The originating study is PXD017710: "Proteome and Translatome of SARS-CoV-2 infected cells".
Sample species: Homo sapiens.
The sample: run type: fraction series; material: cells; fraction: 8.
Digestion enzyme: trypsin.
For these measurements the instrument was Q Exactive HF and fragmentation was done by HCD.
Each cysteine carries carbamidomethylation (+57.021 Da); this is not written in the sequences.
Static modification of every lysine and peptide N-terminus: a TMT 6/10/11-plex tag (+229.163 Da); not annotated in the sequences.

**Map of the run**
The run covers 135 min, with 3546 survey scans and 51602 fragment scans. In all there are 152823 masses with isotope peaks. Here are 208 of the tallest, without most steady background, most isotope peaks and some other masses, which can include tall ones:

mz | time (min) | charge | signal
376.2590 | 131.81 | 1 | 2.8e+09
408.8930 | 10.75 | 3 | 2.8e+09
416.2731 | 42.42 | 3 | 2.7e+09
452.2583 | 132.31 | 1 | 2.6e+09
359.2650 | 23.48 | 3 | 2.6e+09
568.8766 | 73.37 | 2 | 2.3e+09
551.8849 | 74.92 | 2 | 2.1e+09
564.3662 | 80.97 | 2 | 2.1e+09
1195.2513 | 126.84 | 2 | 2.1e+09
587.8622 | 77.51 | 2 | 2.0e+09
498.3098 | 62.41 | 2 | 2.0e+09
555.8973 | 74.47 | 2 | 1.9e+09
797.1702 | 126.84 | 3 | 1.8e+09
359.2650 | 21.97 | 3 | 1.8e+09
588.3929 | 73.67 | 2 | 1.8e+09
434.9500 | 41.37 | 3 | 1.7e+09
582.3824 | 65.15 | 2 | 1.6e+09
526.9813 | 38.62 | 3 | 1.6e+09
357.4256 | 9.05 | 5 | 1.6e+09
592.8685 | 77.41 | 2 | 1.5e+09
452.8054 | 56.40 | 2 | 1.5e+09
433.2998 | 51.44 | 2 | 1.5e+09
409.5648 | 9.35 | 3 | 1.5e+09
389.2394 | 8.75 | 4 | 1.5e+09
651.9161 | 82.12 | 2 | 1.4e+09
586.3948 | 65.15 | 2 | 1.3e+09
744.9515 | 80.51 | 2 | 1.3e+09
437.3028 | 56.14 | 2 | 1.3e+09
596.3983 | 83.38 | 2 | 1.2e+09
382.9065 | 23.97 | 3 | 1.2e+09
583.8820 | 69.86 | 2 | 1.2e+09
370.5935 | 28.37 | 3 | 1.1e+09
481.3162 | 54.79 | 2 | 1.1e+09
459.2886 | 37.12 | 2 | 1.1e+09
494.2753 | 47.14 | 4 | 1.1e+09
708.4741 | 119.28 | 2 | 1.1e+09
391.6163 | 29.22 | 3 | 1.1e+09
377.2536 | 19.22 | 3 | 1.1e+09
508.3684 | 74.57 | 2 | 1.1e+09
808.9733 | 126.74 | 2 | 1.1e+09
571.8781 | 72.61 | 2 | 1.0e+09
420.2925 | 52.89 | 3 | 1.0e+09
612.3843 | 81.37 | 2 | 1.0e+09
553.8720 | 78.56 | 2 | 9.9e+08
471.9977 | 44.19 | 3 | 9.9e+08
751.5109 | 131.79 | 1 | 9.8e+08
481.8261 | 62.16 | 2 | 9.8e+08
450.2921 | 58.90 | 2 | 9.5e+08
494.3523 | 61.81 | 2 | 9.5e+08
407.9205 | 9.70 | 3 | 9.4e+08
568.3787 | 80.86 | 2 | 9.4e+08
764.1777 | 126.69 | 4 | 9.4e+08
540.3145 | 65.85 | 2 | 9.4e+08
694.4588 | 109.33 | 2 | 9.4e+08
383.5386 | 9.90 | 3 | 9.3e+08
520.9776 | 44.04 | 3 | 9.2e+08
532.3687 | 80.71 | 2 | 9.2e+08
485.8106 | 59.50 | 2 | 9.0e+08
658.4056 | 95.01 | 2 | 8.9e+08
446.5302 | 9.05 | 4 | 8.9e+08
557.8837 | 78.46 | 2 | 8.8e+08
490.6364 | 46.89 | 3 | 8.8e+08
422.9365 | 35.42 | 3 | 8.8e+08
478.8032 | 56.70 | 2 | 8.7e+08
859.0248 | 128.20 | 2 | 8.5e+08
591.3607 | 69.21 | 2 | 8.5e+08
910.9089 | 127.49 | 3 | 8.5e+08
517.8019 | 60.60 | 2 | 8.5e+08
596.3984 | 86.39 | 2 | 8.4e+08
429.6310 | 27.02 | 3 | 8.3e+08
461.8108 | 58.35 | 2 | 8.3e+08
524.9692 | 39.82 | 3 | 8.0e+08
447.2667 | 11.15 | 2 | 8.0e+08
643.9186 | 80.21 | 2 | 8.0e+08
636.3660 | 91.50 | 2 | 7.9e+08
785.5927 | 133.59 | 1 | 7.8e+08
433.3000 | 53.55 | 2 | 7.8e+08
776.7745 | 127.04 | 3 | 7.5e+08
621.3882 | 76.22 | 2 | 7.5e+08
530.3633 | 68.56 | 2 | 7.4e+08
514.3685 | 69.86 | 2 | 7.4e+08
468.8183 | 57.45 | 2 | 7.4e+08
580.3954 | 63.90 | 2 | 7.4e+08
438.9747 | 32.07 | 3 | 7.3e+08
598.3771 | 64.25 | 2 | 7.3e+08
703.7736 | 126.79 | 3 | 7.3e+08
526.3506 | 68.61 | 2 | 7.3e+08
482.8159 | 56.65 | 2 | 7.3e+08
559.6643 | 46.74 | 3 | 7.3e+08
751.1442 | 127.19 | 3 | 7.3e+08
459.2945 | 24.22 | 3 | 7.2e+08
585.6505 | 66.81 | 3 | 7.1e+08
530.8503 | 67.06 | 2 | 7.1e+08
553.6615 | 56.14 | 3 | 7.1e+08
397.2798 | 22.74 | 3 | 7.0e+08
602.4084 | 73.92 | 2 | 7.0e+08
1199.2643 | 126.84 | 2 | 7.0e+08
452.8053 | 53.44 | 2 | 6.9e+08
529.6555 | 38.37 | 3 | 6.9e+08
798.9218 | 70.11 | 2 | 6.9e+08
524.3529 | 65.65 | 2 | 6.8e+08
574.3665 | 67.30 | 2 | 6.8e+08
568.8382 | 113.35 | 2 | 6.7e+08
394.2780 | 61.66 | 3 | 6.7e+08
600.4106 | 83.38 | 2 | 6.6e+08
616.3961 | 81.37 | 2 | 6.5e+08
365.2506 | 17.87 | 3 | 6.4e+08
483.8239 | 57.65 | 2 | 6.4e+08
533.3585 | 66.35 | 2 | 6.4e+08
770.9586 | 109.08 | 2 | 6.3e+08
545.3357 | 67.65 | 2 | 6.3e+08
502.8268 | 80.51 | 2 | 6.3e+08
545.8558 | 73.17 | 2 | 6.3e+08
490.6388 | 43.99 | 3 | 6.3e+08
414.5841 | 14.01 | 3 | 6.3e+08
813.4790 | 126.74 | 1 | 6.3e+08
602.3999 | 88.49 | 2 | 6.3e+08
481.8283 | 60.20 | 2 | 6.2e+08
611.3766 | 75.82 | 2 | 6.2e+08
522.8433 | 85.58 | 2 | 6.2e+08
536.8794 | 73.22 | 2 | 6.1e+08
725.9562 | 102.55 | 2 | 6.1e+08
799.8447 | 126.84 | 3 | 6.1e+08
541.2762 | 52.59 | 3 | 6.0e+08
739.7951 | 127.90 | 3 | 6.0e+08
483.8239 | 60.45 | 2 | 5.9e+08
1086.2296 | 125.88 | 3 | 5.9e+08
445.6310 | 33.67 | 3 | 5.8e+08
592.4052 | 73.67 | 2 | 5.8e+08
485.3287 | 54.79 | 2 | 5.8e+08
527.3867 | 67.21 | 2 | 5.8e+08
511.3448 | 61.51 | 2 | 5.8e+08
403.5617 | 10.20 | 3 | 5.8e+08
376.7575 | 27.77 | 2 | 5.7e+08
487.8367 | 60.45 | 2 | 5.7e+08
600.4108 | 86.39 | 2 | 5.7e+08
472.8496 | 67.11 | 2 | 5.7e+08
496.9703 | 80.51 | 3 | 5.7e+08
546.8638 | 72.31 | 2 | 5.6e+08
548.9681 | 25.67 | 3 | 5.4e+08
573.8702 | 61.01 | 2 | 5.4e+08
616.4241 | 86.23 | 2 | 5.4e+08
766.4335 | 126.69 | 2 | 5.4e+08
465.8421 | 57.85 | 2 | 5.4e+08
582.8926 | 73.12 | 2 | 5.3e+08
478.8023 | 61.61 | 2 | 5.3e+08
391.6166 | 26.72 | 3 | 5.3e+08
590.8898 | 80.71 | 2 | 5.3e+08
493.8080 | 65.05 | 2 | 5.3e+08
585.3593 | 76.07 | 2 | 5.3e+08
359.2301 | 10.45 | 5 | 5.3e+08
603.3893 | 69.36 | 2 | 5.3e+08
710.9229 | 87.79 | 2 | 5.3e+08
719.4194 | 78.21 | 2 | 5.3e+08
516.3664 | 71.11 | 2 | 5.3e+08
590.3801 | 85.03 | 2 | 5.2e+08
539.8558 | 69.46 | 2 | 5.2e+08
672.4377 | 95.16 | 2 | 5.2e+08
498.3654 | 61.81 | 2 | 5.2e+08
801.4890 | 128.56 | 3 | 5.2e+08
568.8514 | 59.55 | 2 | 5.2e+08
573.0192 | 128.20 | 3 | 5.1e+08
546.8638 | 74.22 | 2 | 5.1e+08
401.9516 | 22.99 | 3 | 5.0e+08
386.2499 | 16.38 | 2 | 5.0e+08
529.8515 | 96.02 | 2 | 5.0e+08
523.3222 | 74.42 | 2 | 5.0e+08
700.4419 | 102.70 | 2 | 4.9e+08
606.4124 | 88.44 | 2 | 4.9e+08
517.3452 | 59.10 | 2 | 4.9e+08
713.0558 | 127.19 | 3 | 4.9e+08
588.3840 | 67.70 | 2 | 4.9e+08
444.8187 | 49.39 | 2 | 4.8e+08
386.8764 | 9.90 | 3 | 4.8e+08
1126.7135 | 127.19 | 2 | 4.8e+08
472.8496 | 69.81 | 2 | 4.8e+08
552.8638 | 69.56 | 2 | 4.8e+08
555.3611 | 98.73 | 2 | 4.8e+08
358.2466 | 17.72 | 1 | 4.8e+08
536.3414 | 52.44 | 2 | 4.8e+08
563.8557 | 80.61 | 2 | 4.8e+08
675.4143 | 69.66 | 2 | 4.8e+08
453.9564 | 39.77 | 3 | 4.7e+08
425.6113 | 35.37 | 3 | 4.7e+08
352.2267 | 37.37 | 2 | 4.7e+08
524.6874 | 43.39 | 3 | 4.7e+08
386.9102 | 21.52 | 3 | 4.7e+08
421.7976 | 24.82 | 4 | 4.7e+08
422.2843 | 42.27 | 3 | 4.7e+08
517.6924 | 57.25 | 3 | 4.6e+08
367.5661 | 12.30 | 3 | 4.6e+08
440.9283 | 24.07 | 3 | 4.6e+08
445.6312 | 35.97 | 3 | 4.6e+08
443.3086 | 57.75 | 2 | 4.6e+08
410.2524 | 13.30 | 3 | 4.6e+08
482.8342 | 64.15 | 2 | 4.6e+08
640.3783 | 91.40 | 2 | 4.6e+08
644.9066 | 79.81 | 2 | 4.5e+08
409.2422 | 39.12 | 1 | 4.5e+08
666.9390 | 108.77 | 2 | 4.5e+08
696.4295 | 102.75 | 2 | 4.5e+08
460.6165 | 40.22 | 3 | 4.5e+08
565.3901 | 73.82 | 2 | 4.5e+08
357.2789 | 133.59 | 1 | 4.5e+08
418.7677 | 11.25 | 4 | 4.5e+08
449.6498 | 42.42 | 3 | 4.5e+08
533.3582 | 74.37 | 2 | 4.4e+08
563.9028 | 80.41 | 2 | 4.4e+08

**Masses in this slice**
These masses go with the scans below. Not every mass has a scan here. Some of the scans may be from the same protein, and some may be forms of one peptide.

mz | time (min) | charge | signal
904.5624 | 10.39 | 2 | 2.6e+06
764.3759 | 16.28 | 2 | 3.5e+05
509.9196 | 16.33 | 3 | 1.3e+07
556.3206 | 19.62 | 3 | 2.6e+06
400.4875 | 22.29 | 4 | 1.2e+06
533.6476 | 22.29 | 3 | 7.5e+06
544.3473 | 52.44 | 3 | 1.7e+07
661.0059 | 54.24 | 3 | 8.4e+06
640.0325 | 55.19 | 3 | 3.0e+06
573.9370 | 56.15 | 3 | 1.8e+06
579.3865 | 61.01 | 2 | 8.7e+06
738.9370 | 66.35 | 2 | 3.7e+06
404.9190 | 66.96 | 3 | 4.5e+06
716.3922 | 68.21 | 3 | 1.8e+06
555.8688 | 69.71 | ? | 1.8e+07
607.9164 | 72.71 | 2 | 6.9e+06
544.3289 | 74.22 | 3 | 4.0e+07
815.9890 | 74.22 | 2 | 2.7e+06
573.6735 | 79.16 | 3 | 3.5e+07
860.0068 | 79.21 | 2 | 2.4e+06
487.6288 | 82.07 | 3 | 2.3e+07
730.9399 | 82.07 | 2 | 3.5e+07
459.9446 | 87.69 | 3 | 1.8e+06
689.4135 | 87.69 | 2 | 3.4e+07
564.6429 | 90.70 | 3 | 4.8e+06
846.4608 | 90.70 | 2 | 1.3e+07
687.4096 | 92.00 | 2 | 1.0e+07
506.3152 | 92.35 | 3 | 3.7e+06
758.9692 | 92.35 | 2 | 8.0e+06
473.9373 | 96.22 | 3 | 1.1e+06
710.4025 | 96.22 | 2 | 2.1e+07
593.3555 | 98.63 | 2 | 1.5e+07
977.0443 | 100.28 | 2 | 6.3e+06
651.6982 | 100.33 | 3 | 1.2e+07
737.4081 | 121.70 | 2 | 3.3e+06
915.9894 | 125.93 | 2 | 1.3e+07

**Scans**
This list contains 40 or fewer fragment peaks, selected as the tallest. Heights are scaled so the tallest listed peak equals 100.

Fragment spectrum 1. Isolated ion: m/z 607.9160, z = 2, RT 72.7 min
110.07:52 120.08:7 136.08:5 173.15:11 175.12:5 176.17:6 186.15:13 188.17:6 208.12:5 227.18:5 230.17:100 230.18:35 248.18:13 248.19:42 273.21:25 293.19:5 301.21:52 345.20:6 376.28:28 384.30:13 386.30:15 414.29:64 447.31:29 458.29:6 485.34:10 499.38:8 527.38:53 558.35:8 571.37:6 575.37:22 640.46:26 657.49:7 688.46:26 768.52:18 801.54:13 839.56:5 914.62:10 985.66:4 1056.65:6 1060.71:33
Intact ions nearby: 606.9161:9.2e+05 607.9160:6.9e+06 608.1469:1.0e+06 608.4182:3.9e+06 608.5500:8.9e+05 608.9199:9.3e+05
Match: ALLLQAK, 99%
Source protein: Metaxin-1 (MTX1, Q13505) (or a close relative)
Marked peaks: y1 376.28, y2 447.31, y3 575.37, y4 688.46, y5 801.54, y6 914.62, b1 301.21, b2 414.29, b3 527.38, b4 640.46, b5 768.52, b6 839.56, y3-NH3 558.35, a1 273.21, a2 386.30, a3 499.38, internal LL 227.18, whole tag 230.17

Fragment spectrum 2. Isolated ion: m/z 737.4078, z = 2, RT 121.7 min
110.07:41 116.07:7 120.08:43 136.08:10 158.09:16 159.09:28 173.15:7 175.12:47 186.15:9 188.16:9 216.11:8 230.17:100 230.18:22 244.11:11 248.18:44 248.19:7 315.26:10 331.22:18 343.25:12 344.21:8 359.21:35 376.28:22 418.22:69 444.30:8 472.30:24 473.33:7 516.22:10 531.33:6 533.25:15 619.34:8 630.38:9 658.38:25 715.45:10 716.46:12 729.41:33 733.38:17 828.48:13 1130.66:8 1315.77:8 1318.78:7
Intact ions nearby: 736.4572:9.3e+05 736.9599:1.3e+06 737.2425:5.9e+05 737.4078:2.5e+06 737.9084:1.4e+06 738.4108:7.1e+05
Match: ELWAVLN[Deamidated]GWR, 99%
Source protein: Sorcin (SRI, P30626)
Marked peaks: y1 175.12, y3 418.22, y4 533.25, b1 359.21, b2 472.30, b3 658.38, b4 729.41, b5 828.48, y1-NH3 158.09, y4-NH3 516.22, a1 331.22, a2 444.30, a3 630.38, internal GW-CO 216.11, internal GW 244.11, W immonium 159.09, whole tag 230.17

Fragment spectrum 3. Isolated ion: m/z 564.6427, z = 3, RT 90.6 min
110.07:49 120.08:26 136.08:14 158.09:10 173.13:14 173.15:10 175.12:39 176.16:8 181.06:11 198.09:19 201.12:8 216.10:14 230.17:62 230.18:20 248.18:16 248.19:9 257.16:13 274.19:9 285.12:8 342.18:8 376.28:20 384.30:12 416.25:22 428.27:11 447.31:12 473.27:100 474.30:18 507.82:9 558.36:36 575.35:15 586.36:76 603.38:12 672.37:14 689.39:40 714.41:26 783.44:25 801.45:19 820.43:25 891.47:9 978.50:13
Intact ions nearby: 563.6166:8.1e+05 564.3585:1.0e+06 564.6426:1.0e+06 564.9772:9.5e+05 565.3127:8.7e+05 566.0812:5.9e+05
Match: WGIQSAMNTSIVR, 99%
Source protein: DnaJ homolog subfamily C member 11 (DNAJC11, Q9NVH1)
Marked peaks: y1 175.12, y2 274.19, y4 474.30, y5 575.35, y6 689.39, y7 820.43, y8 891.47, y9 978.50, b1 416.25, b2 473.27, b3 586.36, b4 714.41, b5 801.45, y1-NH3 158.09, y2-NH3 257.16, y6-NH3 672.37, b5-H2O 783.44, a3 558.36, internal SI-CO 173.13, internal QS-H2O 198.09, internal SI 201.12, internal QS 216.10, whole tag 230.17

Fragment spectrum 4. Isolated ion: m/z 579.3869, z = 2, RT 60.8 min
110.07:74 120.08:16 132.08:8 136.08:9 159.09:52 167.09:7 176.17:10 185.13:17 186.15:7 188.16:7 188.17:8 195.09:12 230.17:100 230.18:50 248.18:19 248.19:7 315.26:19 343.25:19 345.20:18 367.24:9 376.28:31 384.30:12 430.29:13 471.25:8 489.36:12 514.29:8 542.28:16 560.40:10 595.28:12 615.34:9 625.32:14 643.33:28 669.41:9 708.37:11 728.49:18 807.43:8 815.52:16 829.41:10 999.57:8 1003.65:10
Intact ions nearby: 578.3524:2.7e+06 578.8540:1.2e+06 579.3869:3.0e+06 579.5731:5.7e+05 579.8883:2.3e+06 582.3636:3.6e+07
Match: ISPAALK, 99%
Source protein: Pyrroline-5-carboxylate reductase 2 (PYCR2, Q96C36)
Marked peaks: y1 376.28, y2 489.36, y3 560.40, y5 728.49, y6 815.52, b1 343.25, b2 430.29, b5 669.41, a1 315.26, whole tag 230.17

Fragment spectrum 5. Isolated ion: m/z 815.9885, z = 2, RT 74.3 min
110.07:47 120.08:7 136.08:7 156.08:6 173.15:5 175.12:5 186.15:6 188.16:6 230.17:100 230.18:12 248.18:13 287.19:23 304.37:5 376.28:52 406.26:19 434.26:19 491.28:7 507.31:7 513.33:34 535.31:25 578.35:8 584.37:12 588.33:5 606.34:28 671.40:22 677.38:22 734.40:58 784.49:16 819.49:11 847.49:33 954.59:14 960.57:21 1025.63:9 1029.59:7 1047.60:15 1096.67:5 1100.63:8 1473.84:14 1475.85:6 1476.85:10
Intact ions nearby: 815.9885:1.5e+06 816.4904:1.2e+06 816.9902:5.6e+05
Match: GFTAAGILSAHK, 99%
Source protein: Pyrroline-5-carboxylate reductase 2 (PYCR2, Q96C36)
Marked peaks: y1 376.28, y2 513.33, y3 584.37, y4 671.40, y5 784.49, y7 954.59, y8 1025.63, y9 1096.67, b1 287.19, b2 434.26, b3 535.31, b4 606.34, b5 677.38, b6 734.40, b7 847.49, b8 960.57, b9 1047.60, b4-H2O 588.33, b9-H2O 1029.59, b10-H2O 1100.63, a2 406.26, a3 507.31, a4 578.35, a7 819.49, H immonium 110.07, F immonium 120.08, whole tag 230.17

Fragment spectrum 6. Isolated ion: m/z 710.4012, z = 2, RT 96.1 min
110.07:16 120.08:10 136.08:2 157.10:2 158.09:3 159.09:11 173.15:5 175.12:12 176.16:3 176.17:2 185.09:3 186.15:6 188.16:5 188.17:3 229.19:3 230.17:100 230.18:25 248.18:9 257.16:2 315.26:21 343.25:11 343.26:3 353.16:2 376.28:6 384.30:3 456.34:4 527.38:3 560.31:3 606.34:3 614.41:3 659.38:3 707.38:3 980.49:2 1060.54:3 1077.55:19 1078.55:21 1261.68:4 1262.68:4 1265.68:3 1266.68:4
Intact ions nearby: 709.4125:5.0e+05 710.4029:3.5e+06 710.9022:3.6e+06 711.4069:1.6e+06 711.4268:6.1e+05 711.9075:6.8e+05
Match: IPSWTGAGFVR, 99%
Source protein: Laminin subunit beta-1 (LAMB1, P07942)
Marked peaks: y1 175.12, y6 606.34, y7 707.38, y9 980.49, y10 1077.55, b1 343.25, y1-NH3 158.09, y2-NH3 257.16, a1 315.26, F immonium 120.08, W immonium 159.09, whole tag 230.17, y10 iso1 1078.55

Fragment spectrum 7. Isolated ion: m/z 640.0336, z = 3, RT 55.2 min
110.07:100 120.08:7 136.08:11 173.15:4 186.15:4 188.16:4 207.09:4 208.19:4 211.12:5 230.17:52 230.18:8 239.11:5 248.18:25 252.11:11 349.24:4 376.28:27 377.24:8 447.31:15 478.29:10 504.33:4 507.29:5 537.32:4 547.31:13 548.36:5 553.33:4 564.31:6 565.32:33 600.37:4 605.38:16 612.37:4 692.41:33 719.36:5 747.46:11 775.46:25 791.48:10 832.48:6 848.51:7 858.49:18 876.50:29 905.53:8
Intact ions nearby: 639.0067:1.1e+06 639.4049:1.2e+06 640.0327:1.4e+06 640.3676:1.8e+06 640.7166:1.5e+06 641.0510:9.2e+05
Match: FTSPLTHNVSGTAK, 99%
Source protein: GDP-fucose transporter 1 (SLC35C1, Q96A29)
Marked peaks: y1 376.28, y2 447.31, y3 548.36, y4 605.38, y5 692.41, y6 791.48, y7 905.53, b1 377.24, b2 478.29, b3 565.32, b5 775.46, b6 876.50, b7(2+) 507.29, b8(2+) 564.31, b3-H2O 547.31, b6-H2O 858.49, a1 349.24, a3 537.32, a5 747.46, a6 848.51, internal TH-CO 211.12, internal TH 239.11, internal HN 252.11, H immonium 110.07, F immonium 120.08, whole tag 230.17

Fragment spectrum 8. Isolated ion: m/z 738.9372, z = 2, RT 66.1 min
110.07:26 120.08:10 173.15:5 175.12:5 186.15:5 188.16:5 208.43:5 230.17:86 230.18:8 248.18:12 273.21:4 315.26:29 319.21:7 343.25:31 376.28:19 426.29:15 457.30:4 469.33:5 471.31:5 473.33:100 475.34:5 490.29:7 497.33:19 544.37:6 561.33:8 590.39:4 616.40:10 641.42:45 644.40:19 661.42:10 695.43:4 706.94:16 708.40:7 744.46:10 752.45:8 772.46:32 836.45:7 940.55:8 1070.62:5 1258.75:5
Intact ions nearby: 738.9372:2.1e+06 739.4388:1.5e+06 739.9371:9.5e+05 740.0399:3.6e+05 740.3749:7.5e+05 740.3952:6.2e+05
Match: LM[Oxidation]AFQPAPK, 99%
Source protein: Pyrroline-5-carboxylate reductase 2 (PYCR2, Q96C36)
Marked peaks: y1 376.28, y2 473.33, y3 544.37, y4 641.42, b1 343.25, b2 490.29, b3 561.33, b4 708.40, b5 836.45, y5-NH3 752.45, y8-CH4SO 1070.62, b2-CH4SO 426.29, b3-CH4SO 497.33, b4-CH4SO 644.40, b5-CH4SO 772.46, b7-CH4SO 940.55, a1 315.26, parent-CH4SO(2+) 706.94, F immonium 120.08, whole tag 230.17

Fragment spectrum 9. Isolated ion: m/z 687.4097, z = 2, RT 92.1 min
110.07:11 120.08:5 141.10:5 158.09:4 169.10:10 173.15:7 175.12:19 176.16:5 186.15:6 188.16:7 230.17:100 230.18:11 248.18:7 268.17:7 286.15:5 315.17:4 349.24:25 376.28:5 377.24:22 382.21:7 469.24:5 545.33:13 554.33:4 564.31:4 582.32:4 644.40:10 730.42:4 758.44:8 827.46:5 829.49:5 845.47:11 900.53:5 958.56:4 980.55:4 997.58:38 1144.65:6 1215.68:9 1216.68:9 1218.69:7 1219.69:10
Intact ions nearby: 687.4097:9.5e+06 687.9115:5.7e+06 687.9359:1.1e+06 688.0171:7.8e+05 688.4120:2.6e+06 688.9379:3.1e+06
Match: FPAVNSLIQR, 99%
Source protein: Golgi SNAP receptor complex member 1 (GOSR1, O95249)
Marked peaks: y1 175.12, y6 730.42, y7 829.49, y8 900.53, y9 997.58, b1 377.24, b3 545.33, b4 644.40, b5 758.44, b6 845.47, b7 958.56, y1-NH3 158.09, y2-NH3 286.15, y9-NH3 980.55, b6-H2O 827.46, a1 349.24, internal PA-CO 141.10, internal PA 169.10, internal PAV 268.17, internal NSL 315.17, internal PAVN 382.21, internal PAVNS 469.24, internal PAVNSL 582.32, F immonium 120.08, whole tag 230.17

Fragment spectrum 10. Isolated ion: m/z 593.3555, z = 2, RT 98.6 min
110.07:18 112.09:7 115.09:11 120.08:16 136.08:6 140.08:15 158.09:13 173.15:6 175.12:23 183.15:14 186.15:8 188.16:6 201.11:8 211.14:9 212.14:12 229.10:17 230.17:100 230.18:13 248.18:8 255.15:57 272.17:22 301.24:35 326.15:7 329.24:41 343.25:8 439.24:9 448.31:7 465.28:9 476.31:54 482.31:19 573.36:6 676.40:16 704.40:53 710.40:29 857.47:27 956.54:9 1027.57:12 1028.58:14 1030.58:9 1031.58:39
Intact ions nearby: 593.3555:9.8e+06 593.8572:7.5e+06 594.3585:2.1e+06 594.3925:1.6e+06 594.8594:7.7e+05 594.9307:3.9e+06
Match: VFPMPLPR, 99%
Source protein: Condensin complex subunit 2 (NCAPH, Q15003)
Marked peaks: y1 175.12, y2 272.17, y4 482.31, y6 710.40, y7 857.47, b1 329.24, b2 476.31, b3 573.36, b4 704.40, y1-NH3 158.09, y2-NH3 255.15, y4-NH3 465.28, a1 301.24, a2 448.31, a4 676.40, internal PL-CO 183.15, internal PM-CO 201.11, internal PL 211.14, internal PM 229.10, internal PMP 326.15, internal PMPL 439.24, R-NH3 immonium 112.09, F immonium 120.08, whole tag 230.17

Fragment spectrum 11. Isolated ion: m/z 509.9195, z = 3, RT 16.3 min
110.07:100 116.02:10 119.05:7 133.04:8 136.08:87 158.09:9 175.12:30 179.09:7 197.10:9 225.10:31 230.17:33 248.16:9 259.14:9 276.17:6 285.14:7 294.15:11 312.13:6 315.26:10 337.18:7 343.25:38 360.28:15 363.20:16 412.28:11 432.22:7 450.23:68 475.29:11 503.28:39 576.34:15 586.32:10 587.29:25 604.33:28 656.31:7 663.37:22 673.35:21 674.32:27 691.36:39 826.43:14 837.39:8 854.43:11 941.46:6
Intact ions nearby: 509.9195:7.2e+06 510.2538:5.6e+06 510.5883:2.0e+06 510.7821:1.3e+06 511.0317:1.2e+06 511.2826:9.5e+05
Match: LCTSYSHSSTR, 99%
Source protein: Golgi SNAP receptor complex member 1 (GOSR1, O95249)
Marked peaks: y1 175.12, y2 276.17, y3 363.20, y4 450.23, y5 587.29, y5(2+) 294.15, y6 674.32, y7 837.39, b1 343.25, b2 503.28, b3 604.33, b4 691.36, b5 854.43, b6 941.46, y1-NH3 158.09, y2-NH3 259.14, y4-H2O 432.22, y5-H2O(2+) 285.14, y6-H2O 656.31, b3-H2O 586.32, b4-H2O 673.35, a1 315.26, a2 475.29, a3 576.34, a4 663.37, a5 826.43, internal SH-CO 197.10, internal SH 225.10, internal SHS 312.13, H immonium 110.07, C(cam) immonium 133.04, Y immonium 136.08, whole tag 230.17

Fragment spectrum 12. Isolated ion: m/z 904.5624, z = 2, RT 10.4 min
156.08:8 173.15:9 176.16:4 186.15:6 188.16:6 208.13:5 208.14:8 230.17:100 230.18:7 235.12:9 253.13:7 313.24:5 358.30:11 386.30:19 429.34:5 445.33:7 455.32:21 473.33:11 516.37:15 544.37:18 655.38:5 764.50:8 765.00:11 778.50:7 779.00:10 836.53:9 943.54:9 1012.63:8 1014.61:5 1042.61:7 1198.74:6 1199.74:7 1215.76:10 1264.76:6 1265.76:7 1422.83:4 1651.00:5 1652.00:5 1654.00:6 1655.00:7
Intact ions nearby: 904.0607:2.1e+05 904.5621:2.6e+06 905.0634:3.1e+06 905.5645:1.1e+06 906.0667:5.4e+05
Match: not identified

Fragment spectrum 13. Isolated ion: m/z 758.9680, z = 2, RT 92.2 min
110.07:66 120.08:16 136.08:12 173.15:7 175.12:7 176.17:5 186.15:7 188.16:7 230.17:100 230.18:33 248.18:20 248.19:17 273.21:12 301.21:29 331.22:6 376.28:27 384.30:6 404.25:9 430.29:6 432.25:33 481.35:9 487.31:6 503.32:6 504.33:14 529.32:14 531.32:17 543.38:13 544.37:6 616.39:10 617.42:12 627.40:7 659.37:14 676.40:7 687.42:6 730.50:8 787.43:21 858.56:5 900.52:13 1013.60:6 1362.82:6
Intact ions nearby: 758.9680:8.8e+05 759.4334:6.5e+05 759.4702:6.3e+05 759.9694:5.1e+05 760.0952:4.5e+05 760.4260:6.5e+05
Match: AMVQQLLQK, 99%
Source protein: Probable ATP-dependent RNA helicase DDX10 (DDX10, Q13206)
Marked peaks: y1 376.28, y2 504.33, y3 617.42, y4 730.50, y5 858.56, b1 301.21, b2 432.25, b3 531.32, b4 659.37, b5 787.43, b6 900.52, b7 1013.60, y2-NH3 487.31, a1 273.21, a2 404.25, a3 503.32, whole tag 230.17

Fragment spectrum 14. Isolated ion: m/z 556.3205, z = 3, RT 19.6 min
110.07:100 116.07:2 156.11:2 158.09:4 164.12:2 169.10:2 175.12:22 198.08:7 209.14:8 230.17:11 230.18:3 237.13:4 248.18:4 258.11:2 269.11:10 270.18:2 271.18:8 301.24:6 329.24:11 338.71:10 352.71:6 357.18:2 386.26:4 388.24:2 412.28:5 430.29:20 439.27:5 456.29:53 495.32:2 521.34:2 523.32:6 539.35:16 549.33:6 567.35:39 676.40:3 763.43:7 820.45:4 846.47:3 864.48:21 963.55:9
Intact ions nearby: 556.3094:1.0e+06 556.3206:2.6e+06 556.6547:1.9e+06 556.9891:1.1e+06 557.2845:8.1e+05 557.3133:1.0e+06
Match: VTHHVTSSVTTLR, 99%
Source protein: Hereditary hemochromatosis protein (HFE, Q30201)
Marked peaks: y1 175.12, y6 676.40, y7 763.43, y8 864.48, y9 963.55, b1 329.24, b2 430.29, b3 567.35, b4(2+) 352.71, y1-NH3 158.09, y2-NH3 271.18, y8-H2O 846.47, b2-H2O 412.28, b3-H2O 549.33, a1 301.24, a3 539.35, internal HV-CO 209.14, internal HV 237.13, H immonium 110.07, whole tag 230.17

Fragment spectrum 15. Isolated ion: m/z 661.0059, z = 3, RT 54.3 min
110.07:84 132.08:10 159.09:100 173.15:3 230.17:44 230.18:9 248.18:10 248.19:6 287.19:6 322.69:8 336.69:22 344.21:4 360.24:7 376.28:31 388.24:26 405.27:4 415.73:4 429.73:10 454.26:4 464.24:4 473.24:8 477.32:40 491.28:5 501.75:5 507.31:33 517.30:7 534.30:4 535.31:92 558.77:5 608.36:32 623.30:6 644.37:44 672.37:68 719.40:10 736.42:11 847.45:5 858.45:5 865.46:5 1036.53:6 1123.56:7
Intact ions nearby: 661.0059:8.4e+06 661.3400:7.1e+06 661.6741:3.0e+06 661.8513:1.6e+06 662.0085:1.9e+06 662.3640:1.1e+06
Match: GTFHWSGNEQMTK, 99%
Source protein: Methionine adenosyltransferase 2 subunit beta (MAT2B, Q9NZL9)
Marked peaks: y1 376.28, y2 477.32, y3 608.36, y4 736.42, y5 865.46, y7 1036.53, y8 1123.56, b1 287.19, b2 388.24, b3 535.31, b4 672.37, b4(2+) 336.69, b5 858.45, b5(2+) 429.73, b6(2+) 473.24, b7(2+) 501.75, b8(2+) 558.77, b9(2+) 623.30, y4-NH3 719.40, y5-H2O 847.45, b3-H2O 517.30, b6-H2O(2+) 464.24, a2 360.24, a3 507.31, a4 644.37, H immonium 110.07, W immonium 159.09, whole tag 230.17

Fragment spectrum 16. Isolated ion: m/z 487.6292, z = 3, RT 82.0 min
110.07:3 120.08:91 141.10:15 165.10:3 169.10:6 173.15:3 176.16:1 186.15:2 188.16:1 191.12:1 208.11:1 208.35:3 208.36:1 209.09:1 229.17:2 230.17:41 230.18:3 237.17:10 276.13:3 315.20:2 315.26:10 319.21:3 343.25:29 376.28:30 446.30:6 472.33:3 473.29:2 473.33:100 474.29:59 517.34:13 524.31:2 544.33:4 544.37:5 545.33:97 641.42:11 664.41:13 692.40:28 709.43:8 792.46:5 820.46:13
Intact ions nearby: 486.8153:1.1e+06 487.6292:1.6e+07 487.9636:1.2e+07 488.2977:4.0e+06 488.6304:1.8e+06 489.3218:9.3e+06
Compared with scan 8, this peptide measures about 15.99 Da lighter. Recurring here: that scan's b1, y1, y2, y3 and y4. Shifted by that mass: scan 8's b2 to 474.29, b3 to 545.33, b4 to 692.40, b5 to 820.46.
Match: LMAFQPAPK, 99%
Source protein: Pyrroline-5-carboxylate reductase 2 (PYCR2, Q96C36)
Marked peaks: y1 376.28, y2 473.33, y2(2+) 237.17, y3 544.37, y4 641.42, b1 343.25, b2 474.29, b3 545.33, b4 692.40, b5 820.46, a1 315.26, a2 446.30, a3 517.34, a4 664.41, a5 792.46, internal PA-CO 141.10, internal PA 169.10, internal FQ 276.13, F immonium 120.08, whole tag 230.17

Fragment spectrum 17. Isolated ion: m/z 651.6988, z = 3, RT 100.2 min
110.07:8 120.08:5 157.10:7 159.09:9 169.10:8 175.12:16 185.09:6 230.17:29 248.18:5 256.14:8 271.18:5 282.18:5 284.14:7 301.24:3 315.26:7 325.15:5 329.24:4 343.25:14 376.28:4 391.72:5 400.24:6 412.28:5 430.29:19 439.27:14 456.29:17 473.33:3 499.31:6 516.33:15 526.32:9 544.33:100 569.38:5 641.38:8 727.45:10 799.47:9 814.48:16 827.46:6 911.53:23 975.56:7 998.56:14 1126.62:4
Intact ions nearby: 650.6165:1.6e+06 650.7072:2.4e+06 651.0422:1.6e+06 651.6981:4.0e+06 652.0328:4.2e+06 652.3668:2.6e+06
Match: ISNPWQSPSGTLPALR, 99%
Source protein: Metaxin-1 (MTX1, Q13505)
Marked peaks: y1 175.12, y4 456.29, y5 569.38, y7 727.45, y8 814.48, y9 911.53, y10 998.56, y11 1126.62, b1 343.25, b2 430.29, b3 544.33, b4 641.38, b5 827.46, y2-NH3 271.18, y4-NH3 439.27, b2-H2O 412.28, b3-H2O 526.32, a1 315.26, a3 516.33, a5 799.47, internal SP-CO 157.10, internal PA 169.10, internal SP 185.09, internal PW-CO 256.14, internal LPA 282.18, internal PW 284.14, W immonium 159.09, whole tag 230.17

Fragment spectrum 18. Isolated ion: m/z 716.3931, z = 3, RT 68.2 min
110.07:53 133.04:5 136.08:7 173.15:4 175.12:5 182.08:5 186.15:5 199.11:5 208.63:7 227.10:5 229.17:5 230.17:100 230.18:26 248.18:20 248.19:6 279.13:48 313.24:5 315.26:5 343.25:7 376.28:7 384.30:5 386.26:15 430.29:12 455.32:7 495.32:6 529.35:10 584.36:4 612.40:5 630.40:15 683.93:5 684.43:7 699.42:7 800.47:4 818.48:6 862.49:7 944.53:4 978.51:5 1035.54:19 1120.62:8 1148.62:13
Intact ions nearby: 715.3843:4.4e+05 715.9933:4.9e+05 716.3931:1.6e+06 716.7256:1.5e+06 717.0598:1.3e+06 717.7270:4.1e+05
Match: LSVTSTCGLHKPEPY, 99%
Source protein: Laminin subunit beta-1 (LAMB1, P07942)
Marked peaks: y1 182.08, y2 279.13, y5 862.49, b1 343.25, b2 430.29, b3 529.35, b4 630.40, b6 818.48, b7 978.51, b8 1035.54, b9 1148.62, b4-H2O 612.40, b5-H2O 699.42, b6-H2O 800.47, a1 315.26, a9 1120.62, internal PE-CO 199.11, internal PE 227.10, internal KP 455.32, internal HK 495.32, internal KPE 584.36, H immonium 110.07, C(cam) immonium 133.04, Y immonium 136.08, whole tag 230.17

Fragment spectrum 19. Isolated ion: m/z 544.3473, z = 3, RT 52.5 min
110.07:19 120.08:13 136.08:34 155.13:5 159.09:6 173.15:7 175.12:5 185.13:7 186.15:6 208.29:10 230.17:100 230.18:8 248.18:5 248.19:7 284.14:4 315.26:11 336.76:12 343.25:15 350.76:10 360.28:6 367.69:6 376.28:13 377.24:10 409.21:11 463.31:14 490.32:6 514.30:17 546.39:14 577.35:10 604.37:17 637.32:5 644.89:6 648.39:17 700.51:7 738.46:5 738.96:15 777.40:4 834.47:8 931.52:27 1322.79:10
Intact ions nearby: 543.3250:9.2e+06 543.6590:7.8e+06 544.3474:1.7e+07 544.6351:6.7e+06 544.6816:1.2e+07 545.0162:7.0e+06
Match: LKPWGQSK, 99%
Source protein: Nucleolar and spindle-associated protein 1 (NUSAP1, Q9BXS6)
Marked peaks: y1 376.28, y2 463.31, y4 648.39, y5 834.47, y6 931.52, y7(2+) 644.89, b1 343.25, b2 700.51, b2(2+) 350.76, a1 315.26, W immonium 159.09, whole tag 230.17

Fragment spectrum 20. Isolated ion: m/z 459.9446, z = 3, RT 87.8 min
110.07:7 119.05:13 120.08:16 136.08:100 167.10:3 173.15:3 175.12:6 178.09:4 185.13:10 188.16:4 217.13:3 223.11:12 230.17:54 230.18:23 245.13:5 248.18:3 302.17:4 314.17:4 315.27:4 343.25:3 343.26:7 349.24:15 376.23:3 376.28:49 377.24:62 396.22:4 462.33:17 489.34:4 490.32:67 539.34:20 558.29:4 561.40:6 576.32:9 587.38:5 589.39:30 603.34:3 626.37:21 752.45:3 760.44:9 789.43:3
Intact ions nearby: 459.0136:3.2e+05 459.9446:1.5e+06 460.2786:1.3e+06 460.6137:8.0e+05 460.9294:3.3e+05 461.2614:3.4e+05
Match: FIVYSYK, 99%
Source protein: Glia maturation factor beta (GMFB, P60983)
Marked peaks: y1 376.28, y2 539.34, y3 626.37, y4 789.43, b1 377.24, b2 490.32, b3 589.39, b4 752.45, a1 349.24, a2 462.33, a3 561.40, F immonium 120.08, Y immonium 136.08, whole tag 230.17

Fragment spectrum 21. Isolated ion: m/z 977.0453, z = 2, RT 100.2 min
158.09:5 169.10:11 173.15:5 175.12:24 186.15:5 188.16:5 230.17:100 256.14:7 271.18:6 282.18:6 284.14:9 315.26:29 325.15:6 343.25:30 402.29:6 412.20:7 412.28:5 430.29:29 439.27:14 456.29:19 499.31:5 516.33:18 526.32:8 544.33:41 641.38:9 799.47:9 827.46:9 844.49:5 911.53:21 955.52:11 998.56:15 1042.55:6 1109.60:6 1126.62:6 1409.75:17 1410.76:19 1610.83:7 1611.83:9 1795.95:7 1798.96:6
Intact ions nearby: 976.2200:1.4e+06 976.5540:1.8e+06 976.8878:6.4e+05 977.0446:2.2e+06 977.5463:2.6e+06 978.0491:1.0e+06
Same neutral mass as scan 17, at another charge and at about the same time. Shared peaks include that scan's b3, b4, b5, y1, y4, y9, y10 and y11.
Match: ISNPWQSPSGTLPALR, 99%
Source protein: Metaxin-1 (MTX1, Q13505)
Marked peaks: y1 175.12, y4 456.29, y9 911.53, y10 998.56, y11 1126.62, y13 1409.75, y15 1610.83, b1 343.25, b2 430.29, b3 544.33, b4 641.38, b5 827.46, b6 955.52, b7 1042.55, y1-NH3 158.09, y2-NH3 271.18, y4-NH3 439.27, y11-NH3 1109.60, b2-H2O 412.28, b3-H2O 526.32, a1 315.26, a2 402.29, a3 516.33, a5 799.47, internal PA 169.10, internal PW-CO 256.14, internal LPA 282.18, internal PW 284.14, internal PWQ 412.20, whole tag 230.17, y13 iso1 1410.76, y15 iso1 1611.83

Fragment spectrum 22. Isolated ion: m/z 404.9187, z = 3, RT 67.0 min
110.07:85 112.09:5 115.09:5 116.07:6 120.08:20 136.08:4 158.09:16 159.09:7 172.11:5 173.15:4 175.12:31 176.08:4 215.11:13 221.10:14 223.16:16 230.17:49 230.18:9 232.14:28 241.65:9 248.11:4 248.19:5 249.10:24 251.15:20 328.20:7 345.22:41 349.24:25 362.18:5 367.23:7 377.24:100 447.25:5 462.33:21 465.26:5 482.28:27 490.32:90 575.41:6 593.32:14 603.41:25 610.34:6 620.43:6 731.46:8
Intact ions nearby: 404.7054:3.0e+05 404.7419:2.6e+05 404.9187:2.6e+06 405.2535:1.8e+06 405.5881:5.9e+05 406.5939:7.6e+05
Match: FLLQHLGR, 99%
Source protein: Phosphatidylinositol 3-kinase regulatory subunit beta (PIK3R2, O00459)
Marked peaks: y1 175.12, y2 232.14, y3 345.22, y4 482.28, y4(2+) 241.65, y5 610.34, b1 377.24, b2 490.32, b3 603.41, b4 731.46, y1-NH3 158.09, y2-NH3 215.11, y3-NH3 328.20, y4-NH3 465.26, y5-NH3 593.32, a1 349.24, a2 462.33, a3 575.41, internal HL-CO 223.16, internal HL 251.15, H immonium 110.07, R-NH3 immonium 112.09, F immonium 120.08, whole tag 230.17

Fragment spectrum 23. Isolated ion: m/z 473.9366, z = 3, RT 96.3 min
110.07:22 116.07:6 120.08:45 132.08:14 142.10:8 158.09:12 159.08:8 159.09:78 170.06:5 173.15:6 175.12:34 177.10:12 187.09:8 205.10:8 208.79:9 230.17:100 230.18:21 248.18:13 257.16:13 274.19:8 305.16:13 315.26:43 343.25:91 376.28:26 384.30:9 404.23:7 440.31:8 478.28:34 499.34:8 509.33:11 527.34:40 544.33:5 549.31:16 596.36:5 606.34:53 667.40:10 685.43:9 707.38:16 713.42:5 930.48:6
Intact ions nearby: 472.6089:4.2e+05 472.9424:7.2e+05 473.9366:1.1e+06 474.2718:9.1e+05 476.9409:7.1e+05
The same neutral mass as scan 6, at another charge and at about the same time. The peaks in common include scan 6's b1, y1, y6 and y7.
Match: IPSWTGAGFVR, 99%
Source protein: Laminin subunit beta-1 (LAMB1, P07942)
Marked peaks: y1 175.12, y2 274.19, y4 478.28, y5 549.31, y6 606.34, y7 707.38, b1 343.25, b2 440.31, b3 527.34, b4 713.42, y1-NH3 158.09, y2-NH3 257.16, y3-NH3 404.23, b3-H2O 509.33, a1 315.26, a3 499.34, a4 685.43, internal TG 159.08, internal GF-CO 177.10, internal GF 205.10, F immonium 120.08, W immonium 159.09, whole tag 230.17

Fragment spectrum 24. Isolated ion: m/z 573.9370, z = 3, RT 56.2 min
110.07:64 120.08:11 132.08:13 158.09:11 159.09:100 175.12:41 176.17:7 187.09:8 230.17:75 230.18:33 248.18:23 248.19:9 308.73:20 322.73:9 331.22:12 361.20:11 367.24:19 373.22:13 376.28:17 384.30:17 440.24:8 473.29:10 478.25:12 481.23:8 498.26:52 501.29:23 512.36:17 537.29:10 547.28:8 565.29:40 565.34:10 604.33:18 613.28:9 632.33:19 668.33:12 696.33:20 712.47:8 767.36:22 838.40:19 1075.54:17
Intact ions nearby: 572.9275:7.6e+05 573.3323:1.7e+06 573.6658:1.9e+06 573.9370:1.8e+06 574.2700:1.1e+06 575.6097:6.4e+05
Match: TM[Oxidation]SMWAGPDHWR, 99%
Source protein: Condensin complex subunit 2 (NCAPH, Q15003)
Marked peaks: y1 175.12, y2 361.20, y3 498.26, y4 613.28, y6 767.36, y7 838.40, b1 331.22, b2 478.25, b3 565.29, b4 696.33, y1-NH3 158.09, y3-NH3 481.23, b3-CH4SO 501.29, b3-H2O 547.28, b4-CH4SO 632.33, a3 537.29, a4 668.33, H immonium 110.07, W immonium 159.09, whole tag 230.17

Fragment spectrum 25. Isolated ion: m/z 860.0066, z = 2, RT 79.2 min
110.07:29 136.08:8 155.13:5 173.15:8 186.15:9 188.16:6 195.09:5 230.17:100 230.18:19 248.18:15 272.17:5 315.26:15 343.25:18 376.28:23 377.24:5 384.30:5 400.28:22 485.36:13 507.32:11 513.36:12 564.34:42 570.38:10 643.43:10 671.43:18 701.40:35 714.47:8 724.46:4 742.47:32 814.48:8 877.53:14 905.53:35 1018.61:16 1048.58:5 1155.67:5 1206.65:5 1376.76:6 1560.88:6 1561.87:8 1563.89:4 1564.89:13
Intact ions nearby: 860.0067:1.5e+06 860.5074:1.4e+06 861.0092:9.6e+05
Match: LGLGTAYIHGMK, 99%
Source protein: Dolichol-phosphate mannosyltransferase subunit 1 (DPM1, O60762)
Marked peaks: y1 376.28, y2 507.32, y3 564.34, y4 701.40, y5 814.48, y7 1048.58, y9 1206.65, y11 1376.76, b1 343.25, b2 400.28, b3 513.36, b4 570.38, b5 671.43, b6 742.47, b7 905.53, b8 1018.61, b9 1155.67, b6-H2O 724.46, a1 315.26, a3 485.36, a5 643.43, a6 714.47, a7 877.53, internal HG 195.09, H immonium 110.07, Y immonium 136.08, whole tag 230.17

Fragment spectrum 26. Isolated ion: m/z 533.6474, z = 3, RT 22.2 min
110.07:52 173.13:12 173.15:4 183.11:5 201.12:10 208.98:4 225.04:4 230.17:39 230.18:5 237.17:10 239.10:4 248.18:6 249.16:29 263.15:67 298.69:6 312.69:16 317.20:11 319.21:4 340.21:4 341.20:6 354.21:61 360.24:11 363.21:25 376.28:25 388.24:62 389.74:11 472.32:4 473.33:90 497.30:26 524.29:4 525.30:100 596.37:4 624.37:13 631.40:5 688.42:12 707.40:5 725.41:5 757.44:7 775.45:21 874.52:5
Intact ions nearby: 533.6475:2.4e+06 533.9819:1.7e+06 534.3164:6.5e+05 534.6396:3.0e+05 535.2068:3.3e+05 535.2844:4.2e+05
Match: SAHVTVSGGTPK, 99%
Source protein: Nucleolar and spindle-associated protein 1 (NUSAP1, Q9BXS6)
Marked peaks: y1 376.28, y2 473.33, y2(2+) 237.17, y4 631.40, y5 688.42, y6 775.45, y7 874.52, b1 317.20, b2 388.24, b3 525.30, b3(2+) 263.15, b4 624.37, b4(2+) 312.69, b5 725.41, b5(2+) 363.21, y6-H2O 757.44, b5-H2O 707.40, b5-H2O(2+) 354.21, a2 360.24, a3 497.30, a4 596.37, internal VT-CO 173.13, internal VT-H2O 183.11, internal VT 201.12, H immonium 110.07, whole tag 230.17

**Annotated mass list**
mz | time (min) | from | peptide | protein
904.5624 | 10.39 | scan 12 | unlabelled | -
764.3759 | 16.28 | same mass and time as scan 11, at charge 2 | LCTSYSHSSTR | GOSR1
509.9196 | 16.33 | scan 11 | LCTSYSHSSTR | GOSR1
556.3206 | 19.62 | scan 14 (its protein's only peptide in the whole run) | VTHHVTSSVTTLR | HFE (rests on one peptide)
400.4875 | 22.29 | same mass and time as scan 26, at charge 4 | SAHVTVSGGTPK | NUSAP1
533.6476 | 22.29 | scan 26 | SAHVTVSGGTPK | NUSAP1
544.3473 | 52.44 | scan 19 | LKPWGQSK | NUSAP1
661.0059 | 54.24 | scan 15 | GTFHWSGNEQMTK | MAT2B
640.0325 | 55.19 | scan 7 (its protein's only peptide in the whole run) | FTSPLTHNVSGTAK | SLC35C1 (rests on one peptide)
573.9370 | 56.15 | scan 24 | TM[Oxidation]SMWAGPDHWR | NCAPH
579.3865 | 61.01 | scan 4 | ISPAALK | PYCR2
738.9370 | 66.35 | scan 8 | LM[Oxidation]AFQPAPK | PYCR2
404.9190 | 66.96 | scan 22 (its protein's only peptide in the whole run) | FLLQHLGR | PIK3R2 (rests on one peptide)
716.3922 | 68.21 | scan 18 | LSVTSTCGLHKPEPY | LAMB1
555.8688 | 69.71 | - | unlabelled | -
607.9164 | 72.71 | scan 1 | ALLLQAK | MTX1 (or a close relative)
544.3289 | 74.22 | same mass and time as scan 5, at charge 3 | GFTAAGILSAHK | PYCR2
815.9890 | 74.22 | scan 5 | GFTAAGILSAHK | PYCR2
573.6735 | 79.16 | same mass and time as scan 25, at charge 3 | LGLGTAYIHGMK | DPM1
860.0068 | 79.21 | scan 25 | LGLGTAYIHGMK | DPM1
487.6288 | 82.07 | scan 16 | LMAFQPAPK | PYCR2
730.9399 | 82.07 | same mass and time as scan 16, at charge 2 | LMAFQPAPK | PYCR2
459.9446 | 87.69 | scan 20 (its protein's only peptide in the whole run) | FIVYSYK | GMFB (rests on one peptide)
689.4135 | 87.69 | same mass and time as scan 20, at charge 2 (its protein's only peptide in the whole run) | FIVYSYK | GMFB (rests on one peptide)
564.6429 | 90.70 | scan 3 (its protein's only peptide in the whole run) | WGIQSAMNTSIVR | DNAJC11 (rests on one peptide)
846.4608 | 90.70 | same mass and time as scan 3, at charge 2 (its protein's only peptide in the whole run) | WGIQSAMNTSIVR | DNAJC11 (rests on one peptide)
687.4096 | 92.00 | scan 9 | FPAVNSLIQR | GOSR1
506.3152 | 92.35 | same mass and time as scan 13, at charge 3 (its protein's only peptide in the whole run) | AMVQQLLQK | DDX10 (rests on one peptide)
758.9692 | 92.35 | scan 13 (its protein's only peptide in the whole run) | AMVQQLLQK | DDX10 (rests on one peptide)
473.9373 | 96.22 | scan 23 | IPSWTGAGFVR | LAMB1
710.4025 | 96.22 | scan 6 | IPSWTGAGFVR | LAMB1
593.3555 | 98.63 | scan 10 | VFPMPLPR | NCAPH
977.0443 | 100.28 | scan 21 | ISNPWQSPSGTLPALR | MTX1
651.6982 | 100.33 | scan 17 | ISNPWQSPSGTLPALR | MTX1
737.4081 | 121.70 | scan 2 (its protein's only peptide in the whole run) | ELWAVLN[Deamidated]GWR | SRI (rests on one peptide)
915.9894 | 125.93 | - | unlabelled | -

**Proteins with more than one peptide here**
- Scans 1, 17 and 21: 2 peptides of Metaxin-1 (MTX1, Q13505). These scans cover residues 191-206 and 357-363 of its 466 residues. 1 of the peptides could also come from a close relative.
- Scans 4, 5, 8 and 16: 3 peptides of Pyrroline-5-carboxylate reductase 2 (PYCR2, Q96C36). These scans cover residues 18-29, 108-116 and 277-283 of its 320 residues.
- Scans 6, 18 and 23: 2 peptides of Laminin subunit beta-1 (LAMB1, P07942). These scans cover residues 50-64 and 580-590 of its 1786 residues.
- Scans 9 and 11: 2 peptides of Golgi SNAP receptor complex member 1 (GOSR1, O95249). These scans cover residues 33-43 and 212-221 of its 250 residues.
- Scans 10 and 24: 2 peptides of Condensin complex subunit 2 (NCAPH, Q15003). These scans cover residues 33-40 and 435-446 of its 741 residues.
- Scans 19 and 26: 2 peptides of Nucleolar and spindle-associated protein 1 (NUSAP1, Q9BXS6). These scans cover residues 305-316 and 377-384 of its 441 residues.